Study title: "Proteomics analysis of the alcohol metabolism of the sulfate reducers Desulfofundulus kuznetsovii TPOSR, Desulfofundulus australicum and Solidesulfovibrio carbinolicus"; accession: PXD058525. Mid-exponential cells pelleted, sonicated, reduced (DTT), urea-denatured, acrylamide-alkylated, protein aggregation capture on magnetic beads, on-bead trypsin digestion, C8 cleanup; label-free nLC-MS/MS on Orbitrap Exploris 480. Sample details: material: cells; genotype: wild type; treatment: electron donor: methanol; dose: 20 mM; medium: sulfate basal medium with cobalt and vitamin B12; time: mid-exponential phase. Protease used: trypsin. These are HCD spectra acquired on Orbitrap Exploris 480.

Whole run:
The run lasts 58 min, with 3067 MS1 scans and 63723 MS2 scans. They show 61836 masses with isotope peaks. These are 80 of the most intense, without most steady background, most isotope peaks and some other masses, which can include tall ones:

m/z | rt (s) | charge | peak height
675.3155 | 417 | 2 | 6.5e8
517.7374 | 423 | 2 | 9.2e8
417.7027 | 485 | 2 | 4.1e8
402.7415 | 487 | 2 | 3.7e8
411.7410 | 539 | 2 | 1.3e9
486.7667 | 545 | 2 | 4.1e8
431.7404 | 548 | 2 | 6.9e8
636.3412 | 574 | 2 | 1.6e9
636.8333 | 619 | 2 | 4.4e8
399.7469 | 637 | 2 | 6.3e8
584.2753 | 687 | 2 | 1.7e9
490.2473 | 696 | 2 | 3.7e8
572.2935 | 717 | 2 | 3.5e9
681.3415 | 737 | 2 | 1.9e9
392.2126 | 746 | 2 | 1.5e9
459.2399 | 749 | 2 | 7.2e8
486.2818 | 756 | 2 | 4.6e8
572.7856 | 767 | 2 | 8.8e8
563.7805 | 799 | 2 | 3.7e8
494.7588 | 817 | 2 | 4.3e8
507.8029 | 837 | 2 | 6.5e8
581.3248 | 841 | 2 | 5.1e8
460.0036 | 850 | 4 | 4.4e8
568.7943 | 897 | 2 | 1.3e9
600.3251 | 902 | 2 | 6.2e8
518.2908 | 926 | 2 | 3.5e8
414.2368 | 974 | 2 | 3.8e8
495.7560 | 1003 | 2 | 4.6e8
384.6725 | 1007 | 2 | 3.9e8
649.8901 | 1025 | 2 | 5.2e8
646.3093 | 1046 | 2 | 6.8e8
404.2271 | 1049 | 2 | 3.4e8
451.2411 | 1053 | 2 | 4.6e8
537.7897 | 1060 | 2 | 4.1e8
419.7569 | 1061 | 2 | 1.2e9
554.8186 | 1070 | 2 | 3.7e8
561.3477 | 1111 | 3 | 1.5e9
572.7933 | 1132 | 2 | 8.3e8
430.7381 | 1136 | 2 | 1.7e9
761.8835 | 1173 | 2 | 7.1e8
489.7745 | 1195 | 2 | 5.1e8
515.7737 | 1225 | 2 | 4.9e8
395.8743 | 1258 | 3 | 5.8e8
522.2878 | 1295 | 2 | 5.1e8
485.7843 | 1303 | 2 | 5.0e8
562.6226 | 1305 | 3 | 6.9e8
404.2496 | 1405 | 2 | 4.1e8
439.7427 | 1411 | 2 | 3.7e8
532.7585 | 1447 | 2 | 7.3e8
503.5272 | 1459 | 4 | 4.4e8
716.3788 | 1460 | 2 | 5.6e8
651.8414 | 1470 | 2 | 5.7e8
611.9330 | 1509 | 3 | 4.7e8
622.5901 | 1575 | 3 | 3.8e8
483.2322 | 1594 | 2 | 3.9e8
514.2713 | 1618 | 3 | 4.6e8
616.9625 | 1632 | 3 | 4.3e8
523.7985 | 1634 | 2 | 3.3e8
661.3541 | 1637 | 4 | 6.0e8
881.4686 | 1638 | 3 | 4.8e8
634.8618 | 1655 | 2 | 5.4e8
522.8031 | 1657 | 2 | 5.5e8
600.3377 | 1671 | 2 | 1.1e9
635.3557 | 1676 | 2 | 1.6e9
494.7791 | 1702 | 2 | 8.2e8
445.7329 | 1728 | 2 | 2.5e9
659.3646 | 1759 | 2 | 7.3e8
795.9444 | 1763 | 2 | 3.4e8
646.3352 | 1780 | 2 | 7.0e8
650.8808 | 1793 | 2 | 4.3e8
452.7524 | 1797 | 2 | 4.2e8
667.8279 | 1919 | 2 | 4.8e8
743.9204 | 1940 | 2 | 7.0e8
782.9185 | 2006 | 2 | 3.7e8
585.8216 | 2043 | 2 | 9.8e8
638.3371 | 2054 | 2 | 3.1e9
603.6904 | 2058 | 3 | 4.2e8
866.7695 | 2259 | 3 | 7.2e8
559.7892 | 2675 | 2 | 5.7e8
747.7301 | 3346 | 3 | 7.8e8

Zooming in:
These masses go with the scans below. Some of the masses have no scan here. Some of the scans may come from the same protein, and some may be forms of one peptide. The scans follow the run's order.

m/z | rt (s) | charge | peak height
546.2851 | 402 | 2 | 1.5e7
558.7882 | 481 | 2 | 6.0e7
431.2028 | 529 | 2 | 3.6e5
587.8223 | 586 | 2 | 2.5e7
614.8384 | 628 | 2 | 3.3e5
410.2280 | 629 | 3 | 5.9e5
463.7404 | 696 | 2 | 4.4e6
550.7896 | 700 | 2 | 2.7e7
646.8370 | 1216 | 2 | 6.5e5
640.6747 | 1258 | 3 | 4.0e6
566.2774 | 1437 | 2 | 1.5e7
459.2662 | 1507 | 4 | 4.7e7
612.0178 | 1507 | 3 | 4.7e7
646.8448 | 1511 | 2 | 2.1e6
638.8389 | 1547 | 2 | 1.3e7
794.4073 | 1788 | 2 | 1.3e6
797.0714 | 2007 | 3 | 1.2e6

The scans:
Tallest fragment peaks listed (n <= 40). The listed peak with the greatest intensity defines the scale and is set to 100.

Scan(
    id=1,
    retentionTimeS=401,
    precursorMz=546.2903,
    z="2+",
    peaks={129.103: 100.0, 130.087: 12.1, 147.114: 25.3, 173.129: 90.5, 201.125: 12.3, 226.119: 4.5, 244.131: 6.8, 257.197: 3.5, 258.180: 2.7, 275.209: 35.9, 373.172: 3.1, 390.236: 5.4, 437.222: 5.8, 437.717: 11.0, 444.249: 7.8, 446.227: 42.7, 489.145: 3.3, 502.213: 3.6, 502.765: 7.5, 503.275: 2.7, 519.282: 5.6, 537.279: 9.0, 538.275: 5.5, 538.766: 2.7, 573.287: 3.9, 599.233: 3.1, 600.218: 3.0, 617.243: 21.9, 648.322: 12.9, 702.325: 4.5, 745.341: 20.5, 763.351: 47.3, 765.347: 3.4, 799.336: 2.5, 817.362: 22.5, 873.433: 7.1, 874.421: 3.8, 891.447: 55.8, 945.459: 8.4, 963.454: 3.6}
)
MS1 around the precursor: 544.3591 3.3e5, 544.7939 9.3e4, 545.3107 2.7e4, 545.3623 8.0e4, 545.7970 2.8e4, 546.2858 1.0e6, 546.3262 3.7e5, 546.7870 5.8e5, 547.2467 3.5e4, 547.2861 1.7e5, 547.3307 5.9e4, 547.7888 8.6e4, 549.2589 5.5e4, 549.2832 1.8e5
Assigned peaks:
- y_1-18, 129.103
- a_2, 173.129
- y_7, 891.447
- y_6, 763.351
- y_7^2+, 446.227
- y_2, 275.209
- y_1, 147.114
- b_7, 817.362
- y_6-18, 745.341
- y_5, 648.322
- b_2, 201.125
- y_1-17, 130.087
- y_7-17^2+, 437.717
- p-18^2+, 537.279
- b_8, 945.459
- b_4, 444.249
- y_8^2+, 502.765
- y_7-18, 873.433
- internal-KD, 244.131
- y_7-18^2+, 437.222
- y_4, 519.282
- y_3, 390.236
- b_5, 573.287
- y_7-17, 874.421
- internal-KDEE, 502.213
- y_2-18, 257.197
- y_6-18^2+, 373.172
- y_2-17, 258.180
Best match: SIKDEEDKK
Reliability: highly likely, 90%
Protein: Small ribosomal subunit protein bS1 (C3Y92_01540, A0A4P6HG13, Solidesulfovibrio carbinolicus)

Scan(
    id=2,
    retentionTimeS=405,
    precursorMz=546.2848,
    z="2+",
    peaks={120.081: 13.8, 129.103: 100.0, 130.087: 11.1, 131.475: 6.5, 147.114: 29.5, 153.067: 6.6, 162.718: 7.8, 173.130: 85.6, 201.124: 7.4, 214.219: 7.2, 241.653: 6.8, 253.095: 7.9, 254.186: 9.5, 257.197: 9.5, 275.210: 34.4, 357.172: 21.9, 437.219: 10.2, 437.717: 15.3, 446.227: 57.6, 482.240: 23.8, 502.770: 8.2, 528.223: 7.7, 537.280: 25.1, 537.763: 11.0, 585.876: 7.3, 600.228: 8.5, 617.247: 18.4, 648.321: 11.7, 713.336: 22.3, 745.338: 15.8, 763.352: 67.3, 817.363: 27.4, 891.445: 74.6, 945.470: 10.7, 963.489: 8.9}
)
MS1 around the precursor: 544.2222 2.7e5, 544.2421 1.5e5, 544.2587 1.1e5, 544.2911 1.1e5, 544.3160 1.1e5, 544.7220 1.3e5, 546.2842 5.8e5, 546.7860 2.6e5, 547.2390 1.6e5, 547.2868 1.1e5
Same precursor as scan 1 and at about the same time. Recurring here: that scan's b_8, y_1, y_2, y_5, y_6, y_7, y_7^2+ and y_8^2+.
Assigned peaks:
- y_1-18, 129.103
- a_2, 173.130
- y_7, 891.445
- y_6, 763.352
- y_7^2+, 446.227
- y_2, 275.210
- y_1, 147.114
- b_7, 817.363
- p-18^2+, 537.280
- y_6-18, 745.338
- y_7-17^2+, 437.717
- y_5, 648.321
- y_1-17, 130.087
- b_8, 945.470
- y_7-18^2+, 437.219
- y_2-18, 257.197
- y_8^2+, 502.770
- b_2, 201.124
Best match: SIKDEEDKK
Reliability: almost certain, 99%
Protein: Small ribosomal subunit protein bS1 (C3Y92_01540, A0A4P6HG13, Solidesulfovibrio carbinolicus)

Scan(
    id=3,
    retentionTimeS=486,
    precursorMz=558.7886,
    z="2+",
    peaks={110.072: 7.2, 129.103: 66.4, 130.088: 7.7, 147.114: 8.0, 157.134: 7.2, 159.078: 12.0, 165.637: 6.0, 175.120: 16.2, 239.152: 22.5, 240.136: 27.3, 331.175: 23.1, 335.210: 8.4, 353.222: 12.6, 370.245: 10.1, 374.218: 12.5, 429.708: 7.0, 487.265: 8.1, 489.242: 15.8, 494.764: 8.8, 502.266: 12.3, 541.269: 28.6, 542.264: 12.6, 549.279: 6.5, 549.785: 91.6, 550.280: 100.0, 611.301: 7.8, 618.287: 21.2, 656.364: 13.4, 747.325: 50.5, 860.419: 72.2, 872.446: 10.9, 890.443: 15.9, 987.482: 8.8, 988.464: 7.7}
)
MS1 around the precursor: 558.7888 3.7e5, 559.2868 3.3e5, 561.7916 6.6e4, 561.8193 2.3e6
Assigned peaks:
- p-17^2+, 550.280
- p-18^2+, 549.785
- y_7, 860.419
- y_6, 747.325
- b_2-17, 240.136
- b_2-18, 239.152
- y_5, 618.287
- y_1, 175.120
- y_4, 489.242
- b_3-17, 353.222
- y_3, 374.218
- b_3, 370.245
- y_8^2+, 494.764
- b_5-17, 611.301
Best match: QKLEEDAQR
Reliability: almost certain, 99%
Protein: Small ribosomal subunit protein bS1 (C3Y92_01540, A0A4P6HG13, Solidesulfovibrio carbinolicus)

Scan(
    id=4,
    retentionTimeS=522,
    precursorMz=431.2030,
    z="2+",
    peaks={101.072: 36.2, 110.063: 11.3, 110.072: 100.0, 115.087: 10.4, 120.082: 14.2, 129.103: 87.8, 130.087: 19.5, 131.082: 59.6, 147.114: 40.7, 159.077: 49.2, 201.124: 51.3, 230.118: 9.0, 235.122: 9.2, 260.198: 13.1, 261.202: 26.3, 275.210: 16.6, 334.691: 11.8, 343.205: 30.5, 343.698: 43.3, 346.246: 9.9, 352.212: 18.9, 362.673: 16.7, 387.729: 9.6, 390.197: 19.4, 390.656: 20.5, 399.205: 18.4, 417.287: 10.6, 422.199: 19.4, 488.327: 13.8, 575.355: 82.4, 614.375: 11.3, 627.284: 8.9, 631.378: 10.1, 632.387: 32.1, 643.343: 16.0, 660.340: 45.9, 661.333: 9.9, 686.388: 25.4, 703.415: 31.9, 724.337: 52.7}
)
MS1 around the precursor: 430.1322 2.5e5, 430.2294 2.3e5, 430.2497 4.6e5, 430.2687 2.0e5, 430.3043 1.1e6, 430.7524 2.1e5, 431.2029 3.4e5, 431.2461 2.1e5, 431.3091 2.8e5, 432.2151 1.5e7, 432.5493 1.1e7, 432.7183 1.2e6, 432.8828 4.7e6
Assigned peaks:
- imm(H), 110.072
- y_1-18, 129.103
- y_6, 724.337
- y_6-64, 660.340
- y_1, 147.114
- y_1-17, 130.087
- p-18^2+, 422.199
- p-64^2+, 399.205
- y_6^2+, 362.673
- imm(F), 120.082
- b_2, 235.122
- y_5, 627.284
Best match: HPGEM[+15.9949]FK
Reliability: highly likely, 90%
Protein: Small ribosomal subunit protein bS1 (C3Y92_01540, A0A4P6HG13, Solidesulfovibrio carbinolicus)

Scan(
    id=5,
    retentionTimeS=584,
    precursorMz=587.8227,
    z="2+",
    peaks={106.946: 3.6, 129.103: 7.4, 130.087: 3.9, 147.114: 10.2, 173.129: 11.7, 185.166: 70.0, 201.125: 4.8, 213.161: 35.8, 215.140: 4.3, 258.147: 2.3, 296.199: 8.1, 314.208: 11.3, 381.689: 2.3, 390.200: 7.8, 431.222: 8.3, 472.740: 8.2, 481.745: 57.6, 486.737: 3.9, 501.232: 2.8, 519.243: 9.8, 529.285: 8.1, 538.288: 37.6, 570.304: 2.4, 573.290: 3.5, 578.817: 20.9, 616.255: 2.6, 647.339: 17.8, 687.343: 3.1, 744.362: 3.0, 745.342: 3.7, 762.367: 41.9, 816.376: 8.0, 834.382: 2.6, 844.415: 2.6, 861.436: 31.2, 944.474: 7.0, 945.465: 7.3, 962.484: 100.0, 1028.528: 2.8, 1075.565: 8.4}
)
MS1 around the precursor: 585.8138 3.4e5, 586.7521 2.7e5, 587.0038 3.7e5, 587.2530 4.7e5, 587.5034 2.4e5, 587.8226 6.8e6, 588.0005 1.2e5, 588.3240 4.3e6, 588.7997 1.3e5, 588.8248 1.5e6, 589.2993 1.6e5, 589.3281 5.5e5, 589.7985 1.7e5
Assigned peaks:
- y_8, 962.484
- a_2, 185.166
- y_8^2+, 481.745
- y_6, 762.367
- y_9^2+, 538.288
- b_2, 213.161
- y_7, 861.436
- p-18^2+, 578.817
- y_5, 647.339
- internal-TV-28, 173.129
- b_3, 314.208
- y_1, 147.114
- y_4, 519.243
- y_9, 1075.565
- y_7^2+, 431.222
- y_8-18^2+, 472.740
- y_9-18^2+, 529.285
- b_3-18, 296.199
- y_3, 390.200
- y_1-18, 129.103
- y_8-17, 945.465
- y_8-18, 944.474
- internal-TV, 201.125
- internal-LT, 215.140
- y_1-17, 130.087
- y_6-17, 745.342
- y_6-18, 744.362
- y_4-18, 501.232
- b_9, 1028.528
- y_7-17, 844.415
- y_6^2+, 381.689
- y_2-18, 258.147
Best match: VLTVDKENEK
Reliability: almost certain, 99%
Protein: Small ribosomal subunit protein bS1 (C3Y92_01540, A0A4P6HG13, Solidesulfovibrio carbinolicus)

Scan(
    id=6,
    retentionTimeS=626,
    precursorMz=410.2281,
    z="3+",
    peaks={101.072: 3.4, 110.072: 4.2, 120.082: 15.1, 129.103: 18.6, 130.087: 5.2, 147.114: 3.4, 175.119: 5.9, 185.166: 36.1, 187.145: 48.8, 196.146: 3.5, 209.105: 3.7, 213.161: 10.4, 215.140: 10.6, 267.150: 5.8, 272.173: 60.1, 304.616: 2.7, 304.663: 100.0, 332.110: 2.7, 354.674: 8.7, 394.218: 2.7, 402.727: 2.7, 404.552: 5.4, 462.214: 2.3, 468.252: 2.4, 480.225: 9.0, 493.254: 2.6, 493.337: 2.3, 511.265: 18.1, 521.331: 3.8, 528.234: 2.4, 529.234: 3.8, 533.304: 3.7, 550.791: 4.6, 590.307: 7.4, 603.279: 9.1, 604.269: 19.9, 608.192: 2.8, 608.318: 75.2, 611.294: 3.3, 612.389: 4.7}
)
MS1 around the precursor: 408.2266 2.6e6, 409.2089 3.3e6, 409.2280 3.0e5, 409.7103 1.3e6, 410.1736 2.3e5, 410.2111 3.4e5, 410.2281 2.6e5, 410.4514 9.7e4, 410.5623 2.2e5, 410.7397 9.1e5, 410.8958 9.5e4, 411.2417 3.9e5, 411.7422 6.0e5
Assigned peaks:
- y_1-18, 129.103
- imm(F), 120.082
- y_6^2+, 354.674
- p-17^3+, 404.552
- y_1-17, 130.087
- y_9^2+, 550.791
- imm(H), 110.072
- b_4, 521.331
- y_1, 147.114
- y_5, 611.294
- b_7-17^2+, 394.218
- b_7^2+, 402.727
- b_8^2+, 468.252
- a_4, 493.337
Best match: KVRHPGEMFK
Reliability: highly likely, 90%
Protein: Small ribosomal subunit protein bS1 (C3Y92_01540, A0A4P6HG13, Solidesulfovibrio carbinolicus)

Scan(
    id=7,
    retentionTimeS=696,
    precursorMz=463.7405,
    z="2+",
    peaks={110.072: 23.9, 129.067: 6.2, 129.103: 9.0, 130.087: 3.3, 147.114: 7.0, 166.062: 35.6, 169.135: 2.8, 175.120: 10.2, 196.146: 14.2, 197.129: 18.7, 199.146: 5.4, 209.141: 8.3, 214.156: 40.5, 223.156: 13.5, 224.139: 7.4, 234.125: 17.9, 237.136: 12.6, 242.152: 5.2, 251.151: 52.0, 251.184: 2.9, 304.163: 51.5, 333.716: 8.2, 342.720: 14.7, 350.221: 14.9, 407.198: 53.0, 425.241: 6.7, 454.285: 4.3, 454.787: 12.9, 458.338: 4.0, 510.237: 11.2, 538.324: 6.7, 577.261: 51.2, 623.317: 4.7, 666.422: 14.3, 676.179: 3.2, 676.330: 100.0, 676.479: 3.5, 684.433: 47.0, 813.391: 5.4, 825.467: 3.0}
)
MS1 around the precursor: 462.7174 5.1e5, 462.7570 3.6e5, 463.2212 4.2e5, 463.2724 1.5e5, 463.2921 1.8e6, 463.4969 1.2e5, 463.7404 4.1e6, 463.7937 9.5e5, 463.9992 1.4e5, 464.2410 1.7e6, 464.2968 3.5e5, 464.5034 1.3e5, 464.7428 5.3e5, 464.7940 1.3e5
Assigned peaks:
- y_6, 676.330
- y_7^2+, 407.198
- b_2, 251.151
- y_2, 304.163
- y_5, 577.261
- imm(H), 110.072
- b_3, 350.221
- a_2, 223.156
- internal-HV, 237.136
- y_1, 175.120
- internal-HV-28, 209.141
- y_7, 813.391
- b_6, 623.317
Best match: IHVSADER
Reliability: almost certain, 98%
Protein: Small ribosomal subunit protein bS1 (C3Y92_01540, A0A4P6HG13, Solidesulfovibrio carbinolicus)

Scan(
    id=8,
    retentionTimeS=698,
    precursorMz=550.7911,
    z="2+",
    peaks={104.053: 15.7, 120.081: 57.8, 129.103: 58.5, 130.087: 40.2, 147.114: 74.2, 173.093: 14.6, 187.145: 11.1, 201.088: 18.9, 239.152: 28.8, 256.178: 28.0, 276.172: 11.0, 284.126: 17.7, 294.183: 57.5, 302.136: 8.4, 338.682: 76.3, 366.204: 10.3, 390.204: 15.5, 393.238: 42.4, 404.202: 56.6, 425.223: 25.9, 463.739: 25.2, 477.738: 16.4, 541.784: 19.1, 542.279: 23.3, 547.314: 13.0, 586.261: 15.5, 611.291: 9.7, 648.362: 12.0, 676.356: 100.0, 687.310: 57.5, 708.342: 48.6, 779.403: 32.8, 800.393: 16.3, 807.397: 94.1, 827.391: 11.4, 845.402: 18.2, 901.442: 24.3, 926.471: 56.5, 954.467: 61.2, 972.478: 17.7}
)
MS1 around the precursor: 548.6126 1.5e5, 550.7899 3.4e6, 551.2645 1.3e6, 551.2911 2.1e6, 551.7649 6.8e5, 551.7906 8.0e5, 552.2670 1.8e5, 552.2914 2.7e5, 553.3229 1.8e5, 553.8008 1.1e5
Relative to scan 6, this peptide measures about 128.09 Da lighter. Recurring here: that scan's y_1 and y_5. Shifted by that mass, divided by the ion's charge: scan 6's b_4 to 393.238 (b_3 here), b_7^2+ to 338.682 (b_6^2+ here), b_8^2+ to 404.202 (b_7^2+ here).
Assigned peaks:
- b_6, 676.356
- b_7, 807.397
- b_6^2+, 338.682
- y_1, 147.114
- b_8, 954.467
- y_1-18, 129.103
- imm(F), 120.081
- y_2, 294.183
- b_7^2+, 404.202
- a_8, 926.471
- y_6, 708.342
- b_3, 393.238
- y_1-17, 130.087
- a_7, 779.403
- b_2-17, 239.152
- b_2, 256.178
- y_3, 425.223
- p-17^2+, 542.279
- p-18^2+, 541.784
- y_7, 845.402
- internal-PGE, 284.126
- b_8^2+, 477.738
- imm(M), 104.053
- b_5, 547.314
- a_6, 648.362
- y_7-18, 827.391
- y_2-18, 276.172
- y_5, 611.291
Best match: VRHPGEMFK
Reliability: almost certain, 99%
Protein: Small ribosomal subunit protein bS1 (C3Y92_01540, A0A4P6HG13, Solidesulfovibrio carbinolicus)

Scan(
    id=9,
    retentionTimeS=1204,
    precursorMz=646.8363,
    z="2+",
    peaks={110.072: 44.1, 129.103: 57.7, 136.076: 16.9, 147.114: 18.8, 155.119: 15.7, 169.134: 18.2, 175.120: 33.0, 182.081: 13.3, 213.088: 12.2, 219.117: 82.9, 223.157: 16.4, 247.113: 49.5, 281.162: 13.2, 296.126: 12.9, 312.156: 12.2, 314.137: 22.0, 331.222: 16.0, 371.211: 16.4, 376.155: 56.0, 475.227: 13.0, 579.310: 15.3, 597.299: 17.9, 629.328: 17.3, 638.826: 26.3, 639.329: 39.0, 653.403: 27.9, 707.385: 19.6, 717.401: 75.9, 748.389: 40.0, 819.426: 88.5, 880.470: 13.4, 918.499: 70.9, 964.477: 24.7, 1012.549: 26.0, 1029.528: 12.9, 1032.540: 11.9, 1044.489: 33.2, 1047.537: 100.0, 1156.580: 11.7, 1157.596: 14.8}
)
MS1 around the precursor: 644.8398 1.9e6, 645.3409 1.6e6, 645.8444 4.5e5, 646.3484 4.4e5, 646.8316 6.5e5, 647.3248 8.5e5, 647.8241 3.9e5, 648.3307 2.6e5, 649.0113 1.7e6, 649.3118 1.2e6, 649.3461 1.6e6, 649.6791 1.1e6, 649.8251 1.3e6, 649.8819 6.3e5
Assigned peaks:
- y_7, 717.401
- y_1-18, 129.103
- y_7-64, 653.403
- y_9-17, 964.477
- y_1, 147.114
- a_2, 169.134
- y_11^2+, 597.299
- imm(Y), 136.076
- y_8, 880.470
- b_3, 312.156
- y_10-64, 1032.540
Best match: VPDTYPVGAM[+15.9949]VK
Reliability: highly likely, 90%
Protein: Small ribosomal subunit protein bS1 (C3Y92_01540, A0A4P6HG13, Solidesulfovibrio carbinolicus)

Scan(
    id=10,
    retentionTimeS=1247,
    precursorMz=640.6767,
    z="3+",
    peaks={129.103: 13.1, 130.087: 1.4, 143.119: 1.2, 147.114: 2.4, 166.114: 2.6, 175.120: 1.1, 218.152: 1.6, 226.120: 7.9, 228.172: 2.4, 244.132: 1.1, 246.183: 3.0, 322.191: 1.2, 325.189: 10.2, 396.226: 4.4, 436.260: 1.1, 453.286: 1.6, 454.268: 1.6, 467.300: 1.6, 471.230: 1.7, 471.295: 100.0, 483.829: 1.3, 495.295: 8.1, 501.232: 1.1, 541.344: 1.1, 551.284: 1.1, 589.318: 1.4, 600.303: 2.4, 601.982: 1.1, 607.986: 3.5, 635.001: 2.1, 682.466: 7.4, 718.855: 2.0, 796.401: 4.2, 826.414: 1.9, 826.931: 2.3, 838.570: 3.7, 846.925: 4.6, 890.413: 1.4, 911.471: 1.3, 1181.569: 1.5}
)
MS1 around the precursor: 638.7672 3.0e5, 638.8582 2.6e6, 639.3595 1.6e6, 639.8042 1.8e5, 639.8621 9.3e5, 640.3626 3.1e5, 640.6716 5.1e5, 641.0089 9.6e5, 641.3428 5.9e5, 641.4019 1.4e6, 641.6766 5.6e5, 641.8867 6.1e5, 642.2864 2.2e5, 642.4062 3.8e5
Assigned peaks:
- y_1-18, 129.103
- y_15^2+, 846.925
- y_14^2+, 796.401
- b_2, 228.172
- y_1, 147.114
- p-17^3+, 635.001
- y_2, 218.152
- y_10, 1181.569
- y_5, 589.318
- y_8, 890.413
- y_1-17, 130.087
Best match: VKTPAEIYKEGDEIEAK
Reliability: highly likely, 90%
Protein: Small ribosomal subunit protein bS1 (C3Y92_01540, A0A4P6HG13, Solidesulfovibrio carbinolicus)

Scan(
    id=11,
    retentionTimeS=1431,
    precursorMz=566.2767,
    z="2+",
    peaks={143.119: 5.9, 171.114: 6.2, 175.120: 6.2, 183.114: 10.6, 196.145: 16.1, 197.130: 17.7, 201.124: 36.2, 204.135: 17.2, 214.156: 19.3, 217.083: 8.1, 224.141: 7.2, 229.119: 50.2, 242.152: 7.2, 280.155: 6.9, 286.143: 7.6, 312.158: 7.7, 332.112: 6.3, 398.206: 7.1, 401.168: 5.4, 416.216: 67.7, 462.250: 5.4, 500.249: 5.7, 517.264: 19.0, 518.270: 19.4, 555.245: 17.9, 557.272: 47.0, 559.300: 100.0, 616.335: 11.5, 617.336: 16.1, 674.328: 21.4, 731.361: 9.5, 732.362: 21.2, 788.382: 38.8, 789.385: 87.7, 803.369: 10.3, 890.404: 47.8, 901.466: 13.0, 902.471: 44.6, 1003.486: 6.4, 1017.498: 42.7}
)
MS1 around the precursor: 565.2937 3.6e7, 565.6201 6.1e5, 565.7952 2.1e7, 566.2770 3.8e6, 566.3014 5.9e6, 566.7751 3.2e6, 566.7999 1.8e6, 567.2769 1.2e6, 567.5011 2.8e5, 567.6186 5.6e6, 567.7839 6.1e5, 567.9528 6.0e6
Assigned peaks:
- y_4, 559.300
- y_7, 890.404
- p-18^2+, 557.272
- y_5, 674.328
- a_2, 214.156
- b_5-18, 555.245
- y_6, 803.369
- b_3-17, 312.158
- b_2-18, 224.141
- b_2, 242.152
- y_4^2+, 280.155
- y_8, 1003.486
- internal-SED, 332.112
- y_1, 175.120
- y_3, 462.250
Best match: QLSEDPWTR
Reliability: almost certain, 99%
Protein: Small ribosomal subunit protein bS1 (C3Y92_01540, A0A4P6HG13, Solidesulfovibrio carbinolicus)
Likely interfering peptide: IDIGDVTPDGK, charge 2, m/z 565.29; its peaks: y_2 204.135, b_2 229.119, y_4 416.216, y_5 517.264, y_6 616.335, y_7 731.361, y_8 788.382, y_9 901.466

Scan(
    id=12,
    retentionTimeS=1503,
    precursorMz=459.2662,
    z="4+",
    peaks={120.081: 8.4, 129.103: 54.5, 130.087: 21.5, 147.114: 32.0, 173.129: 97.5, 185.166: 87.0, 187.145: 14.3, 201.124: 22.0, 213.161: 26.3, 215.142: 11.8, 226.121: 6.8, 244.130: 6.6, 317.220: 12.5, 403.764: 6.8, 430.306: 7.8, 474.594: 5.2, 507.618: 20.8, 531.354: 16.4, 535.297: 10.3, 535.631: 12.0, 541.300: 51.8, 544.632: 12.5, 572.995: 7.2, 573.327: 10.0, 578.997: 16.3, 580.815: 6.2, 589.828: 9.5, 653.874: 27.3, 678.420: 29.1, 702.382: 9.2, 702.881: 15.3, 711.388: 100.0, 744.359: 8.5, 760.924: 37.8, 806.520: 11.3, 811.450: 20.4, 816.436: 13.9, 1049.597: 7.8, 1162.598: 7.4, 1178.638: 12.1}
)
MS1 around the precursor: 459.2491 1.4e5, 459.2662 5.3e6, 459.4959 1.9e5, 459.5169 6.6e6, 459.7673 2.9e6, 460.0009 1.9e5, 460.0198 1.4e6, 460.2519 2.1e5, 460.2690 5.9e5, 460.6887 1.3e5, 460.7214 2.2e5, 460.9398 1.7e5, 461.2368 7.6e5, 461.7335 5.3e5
Against scan 5, this peptide measures about 659.40 Da heavier. The peaks in common include that scan's b_2 and y_1. Shifted by that mass, divided by the ion's charge: scan 5's y_3 to 1049.597 (y_9 here), y_4 to 1178.638 (y_10 here), y_6^2+ to 711.388 (y_12^2+ here), y_7^2+ to 760.924 (y_13^2+ here), y_8^2+ to 811.450 (y_14^2+ here).
Assigned peaks:
- y_12^2+, 711.388
- internal-TV-28, 173.129
- a_2, 185.166
- y_1-18, 129.103
- y_14^3+, 541.300
- y_13^2+, 760.924
- y_1, 147.114
- y_6, 678.420
- y_11^2+, 653.874
- b_2, 213.161
- internal-TV, 201.124
- y_1-17, 130.087
- y_13^3+, 507.618
- y_14^2+, 811.450
- y_5, 531.354
- y_15^3+, 578.997
- b_12^2+, 702.881
- internal-LT-28, 187.145
- y_3, 317.220
- y_10, 1178.638
- internal-LT, 215.142
- y_7, 806.520
- y_10^2+, 589.828
- y_12-18^2+, 702.382
- imm(F), 120.081
- y_4, 430.306
- y_9, 1049.597
- y_7^2+, 403.764
- internal-DK, 244.130
- y_10-18^2+, 580.815
- y_12^3+, 474.594
Best match: VLTVDKENEKFTLGIK
Reliability: almost certain, 99%
Protein: Small ribosomal subunit protein bS1 (C3Y92_01540, A0A4P6HG13, Solidesulfovibrio carbinolicus)

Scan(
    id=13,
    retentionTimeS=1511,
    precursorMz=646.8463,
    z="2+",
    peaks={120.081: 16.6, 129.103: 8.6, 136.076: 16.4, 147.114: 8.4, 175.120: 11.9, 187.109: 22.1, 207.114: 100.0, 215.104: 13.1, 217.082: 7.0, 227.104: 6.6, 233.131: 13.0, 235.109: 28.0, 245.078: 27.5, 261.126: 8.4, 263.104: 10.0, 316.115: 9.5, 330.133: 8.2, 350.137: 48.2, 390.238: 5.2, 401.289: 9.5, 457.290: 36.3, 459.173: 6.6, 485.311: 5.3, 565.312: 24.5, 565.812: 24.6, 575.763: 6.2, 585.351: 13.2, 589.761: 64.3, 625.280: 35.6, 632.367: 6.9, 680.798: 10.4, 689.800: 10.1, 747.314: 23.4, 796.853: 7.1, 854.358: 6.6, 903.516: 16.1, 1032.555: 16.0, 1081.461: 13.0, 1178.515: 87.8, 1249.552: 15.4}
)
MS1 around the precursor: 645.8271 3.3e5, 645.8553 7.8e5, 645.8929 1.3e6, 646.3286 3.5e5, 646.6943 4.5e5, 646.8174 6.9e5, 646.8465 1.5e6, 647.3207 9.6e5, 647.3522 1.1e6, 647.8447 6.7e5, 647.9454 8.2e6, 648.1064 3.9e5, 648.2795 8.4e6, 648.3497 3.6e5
Assigned peaks:
- y_11^2+ isotope, 565.812
- y_11^2+, 565.312
- imm(Y), 136.076
- y_9, 903.516
- y_10, 1032.555
- a_2, 233.131
- y_1-18, 129.103
- y_1, 147.114
- b_2, 261.126
- y_6, 632.367
- y_4, 390.238
Best match: YPEGTILEGSVK
Reliability: highly likely, 90%
Protein: Small ribosomal subunit protein bS1 (C3Y92_01540, A0A4P6HG13, Solidesulfovibrio carbinolicus)

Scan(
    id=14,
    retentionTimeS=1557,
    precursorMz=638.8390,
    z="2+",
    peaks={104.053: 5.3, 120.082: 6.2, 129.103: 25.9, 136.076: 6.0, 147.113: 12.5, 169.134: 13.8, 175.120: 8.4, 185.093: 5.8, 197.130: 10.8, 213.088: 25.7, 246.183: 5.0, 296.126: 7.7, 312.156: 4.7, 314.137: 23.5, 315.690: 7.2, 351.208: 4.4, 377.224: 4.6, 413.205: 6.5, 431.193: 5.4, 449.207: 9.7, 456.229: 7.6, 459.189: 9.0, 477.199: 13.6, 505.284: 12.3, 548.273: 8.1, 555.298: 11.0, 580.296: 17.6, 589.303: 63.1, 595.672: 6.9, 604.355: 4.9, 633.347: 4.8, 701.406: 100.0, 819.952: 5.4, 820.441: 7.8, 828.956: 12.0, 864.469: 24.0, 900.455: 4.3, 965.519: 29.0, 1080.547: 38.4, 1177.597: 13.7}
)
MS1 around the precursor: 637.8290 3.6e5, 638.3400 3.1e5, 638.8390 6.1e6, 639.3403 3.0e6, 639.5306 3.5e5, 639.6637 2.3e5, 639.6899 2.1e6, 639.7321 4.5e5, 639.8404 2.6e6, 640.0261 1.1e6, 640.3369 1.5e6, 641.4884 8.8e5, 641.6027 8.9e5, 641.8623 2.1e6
Against scan 9, the neutral mass is about 15.99 Da lighter. The peaks in common include scan 9's b_3 and y_1. Moved by the same mass, divided by the ion's charge: scan 9's y_7 to 701.406, y_8 to 864.469, y_11^2+ to 589.303.
Assigned peaks:
- y_7, 701.406
- y_11^2+, 589.303
- y_10, 1080.547
- y_9, 965.519
- y_1-18, 129.103
- internal-PD, 213.088
- y_8, 864.469
- internal-PDT, 314.137
- y_11-18^2+, 580.296
- a_2, 169.134
- y_11, 1177.597
- internal-PDTY, 477.199
- y_1, 147.113
- y_5, 505.284
- internal-PVGAMV, 555.298
- b_2, 197.130
- internal-PDT-18, 296.126
- internal-PVGAM, 456.229
- b_4, 413.205
- imm(Y), 136.076
- internal-PD-28, 185.093
- imm(M), 104.053
- y_2, 246.183
- y_6, 604.355
- b_3, 312.156
- y_3, 377.224
- y_7^2+, 351.208
- b_9, 900.455
Best match: VPDTYPVGAMVK
Reliability: almost certain, 99%
Protein: Small ribosomal subunit protein bS1 (C3Y92_01540, A0A4P6HG13, Solidesulfovibrio carbinolicus)

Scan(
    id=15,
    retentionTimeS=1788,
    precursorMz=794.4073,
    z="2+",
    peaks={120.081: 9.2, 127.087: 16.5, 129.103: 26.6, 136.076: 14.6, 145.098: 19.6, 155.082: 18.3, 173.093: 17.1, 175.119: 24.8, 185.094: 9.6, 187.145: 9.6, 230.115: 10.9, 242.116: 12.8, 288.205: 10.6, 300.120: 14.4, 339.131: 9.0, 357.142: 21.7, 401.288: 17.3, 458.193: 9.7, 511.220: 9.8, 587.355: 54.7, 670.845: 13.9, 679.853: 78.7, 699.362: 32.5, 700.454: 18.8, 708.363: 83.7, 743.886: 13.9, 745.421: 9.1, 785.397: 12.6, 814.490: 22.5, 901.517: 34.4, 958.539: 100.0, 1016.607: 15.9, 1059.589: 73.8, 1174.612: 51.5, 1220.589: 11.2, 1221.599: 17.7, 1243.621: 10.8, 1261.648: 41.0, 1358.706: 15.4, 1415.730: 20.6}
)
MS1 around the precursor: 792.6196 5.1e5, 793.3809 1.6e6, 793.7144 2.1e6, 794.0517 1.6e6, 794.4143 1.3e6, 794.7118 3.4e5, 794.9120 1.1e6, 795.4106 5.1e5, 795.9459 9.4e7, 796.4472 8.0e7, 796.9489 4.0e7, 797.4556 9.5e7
Assigned peaks:
- y_9, 958.539
- y_14^2+, 708.363
- y_13^2+, 679.853
- y_10, 1059.589
- y_5, 587.355
- y_11, 1174.612
- y_12, 1261.648
- y_8, 901.517
- y_14-18^2+, 699.362
- y_1, 175.119
- y_7, 814.490
- internal-GPSD, 357.142
- y_14, 1415.730
- a_2, 145.098
- b_2-18, 155.082
- y_3, 401.288
- b_2, 173.093
- y_13, 1358.706
- internal-PSD, 300.120
- y_15^2+, 743.886
- y_13-18^2+, 670.845
- internal-GPS, 242.116
- p-18^2+, 785.397
- b_3, 230.115
- y_12-18, 1243.621
- y_2, 288.205
- b_6-18, 511.220
- internal-PSDTG, 458.193
- internal-PS, 185.094
Best match: TAGPSDTGSNLGELLR
Reliability: almost certain, 99%
Protein: Small ribosomal subunit protein bS1 (C3Y92_01540, A0A4P6HG13, Solidesulfovibrio carbinolicus)

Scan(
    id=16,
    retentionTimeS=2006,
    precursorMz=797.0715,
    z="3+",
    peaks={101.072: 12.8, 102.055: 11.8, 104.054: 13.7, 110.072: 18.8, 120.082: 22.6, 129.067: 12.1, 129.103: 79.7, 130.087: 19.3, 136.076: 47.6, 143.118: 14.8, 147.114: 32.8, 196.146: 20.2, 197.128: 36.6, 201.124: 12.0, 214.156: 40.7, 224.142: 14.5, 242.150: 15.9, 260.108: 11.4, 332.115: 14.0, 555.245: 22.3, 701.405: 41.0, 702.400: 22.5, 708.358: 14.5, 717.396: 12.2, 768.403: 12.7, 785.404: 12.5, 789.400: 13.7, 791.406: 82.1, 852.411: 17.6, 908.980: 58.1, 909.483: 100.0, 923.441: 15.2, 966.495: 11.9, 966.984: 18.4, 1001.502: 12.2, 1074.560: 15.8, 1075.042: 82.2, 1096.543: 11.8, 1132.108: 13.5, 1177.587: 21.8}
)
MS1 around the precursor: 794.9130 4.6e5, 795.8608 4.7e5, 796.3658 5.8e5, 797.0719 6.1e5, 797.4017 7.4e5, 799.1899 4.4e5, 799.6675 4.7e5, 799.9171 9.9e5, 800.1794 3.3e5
Compared with scan 14, the neutral mass is about 1112.53 Da heavier. Shared peaks include that scan's y_1, y_7 and y_11.
Assigned peaks:
- y_16^2+ isotope, 909.483
- p-17^3+, 791.406
- y_1-18, 129.103
- y_16^2+, 908.980
- imm(Y), 136.076
- y_7, 701.405
- a_2, 214.156
- internal-VP, 197.128
- y_1, 147.114
- b_5-18, 555.245
- y_11, 1177.587
- y_1-17, 130.087
- b_2, 242.150
- b_2-18, 224.142
- imm(M), 104.054
- a_1, 101.072
- internal-GA, 129.067
- internal-LS, 201.124
- y_17^2+, 966.495
- imm(E), 102.055
- internal-GAM, 260.108
Best match: QLSEDPWTRVPDTYPVGAMVK
Reliability: highly likely, 90%
Protein: Small ribosomal subunit protein bS1 (C3Y92_01540, A0A4P6HG13, Solidesulfovibrio carbinolicus)

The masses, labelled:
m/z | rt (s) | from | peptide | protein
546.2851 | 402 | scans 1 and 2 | SIKDEEDKK | Small ribosomal subunit protein bS1 (A0A4P6HG13)
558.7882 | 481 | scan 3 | QKLEEDAQR | Small ribosomal subunit protein bS1 (A0A4P6HG13)
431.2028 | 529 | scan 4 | HPGEM[+15.9949]FK | Small ribosomal subunit protein bS1 (A0A4P6HG13)
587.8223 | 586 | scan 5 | VLTVDKENEK | Small ribosomal subunit protein bS1 (A0A4P6HG13)
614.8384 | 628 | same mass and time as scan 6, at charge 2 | KVRHPGEMFK | Small ribosomal subunit protein bS1 (A0A4P6HG13)
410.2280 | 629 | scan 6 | KVRHPGEMFK | Small ribosomal subunit protein bS1 (A0A4P6HG13)
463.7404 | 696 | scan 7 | IHVSADER | Small ribosomal subunit protein bS1 (A0A4P6HG13)
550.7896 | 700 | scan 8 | VRHPGEMFK | Small ribosomal subunit protein bS1 (A0A4P6HG13)
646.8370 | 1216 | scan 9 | VPDTYPVGAM[+15.9949]VK | Small ribosomal subunit protein bS1 (A0A4P6HG13)
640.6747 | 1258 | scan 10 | VKTPAEIYKEGDEIEAK | Small ribosomal subunit protein bS1 (A0A4P6HG13)
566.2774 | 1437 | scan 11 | QLSEDPWTR | Small ribosomal subunit protein bS1 (A0A4P6HG13)
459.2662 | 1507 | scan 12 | VLTVDKENEKFTLGIK | Small ribosomal subunit protein bS1 (A0A4P6HG13)
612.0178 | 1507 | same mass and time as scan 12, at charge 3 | VLTVDKENEKFTLGIK | Small ribosomal subunit protein bS1 (A0A4P6HG13)
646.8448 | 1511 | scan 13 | YPEGTILEGSVK | Small ribosomal subunit protein bS1 (A0A4P6HG13)
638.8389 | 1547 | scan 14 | VPDTYPVGAMVK | Small ribosomal subunit protein bS1 (A0A4P6HG13)
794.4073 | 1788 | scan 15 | TAGPSDTGSNLGELLR | Small ribosomal subunit protein bS1 (A0A4P6HG13)
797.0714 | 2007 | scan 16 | QLSEDPWTRVPDTYPVGAMVK | Small ribosomal subunit protein bS1 (A0A4P6HG13)

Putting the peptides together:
- Scans 1, 2, 3, 4, 5, 6, 7, 8, 9, 10, 11, 12, 13, 14, 15 and 16: 14 peptides of Small ribosomal subunit protein bS1 (C3Y92_01540, A0A4P6HG13, Solidesulfovibrio carbinolicus). These scans cover residues 377-388, 417-426, 435-471, 504-520, 522-529, 537-545 and 552-576 of its 576 residues.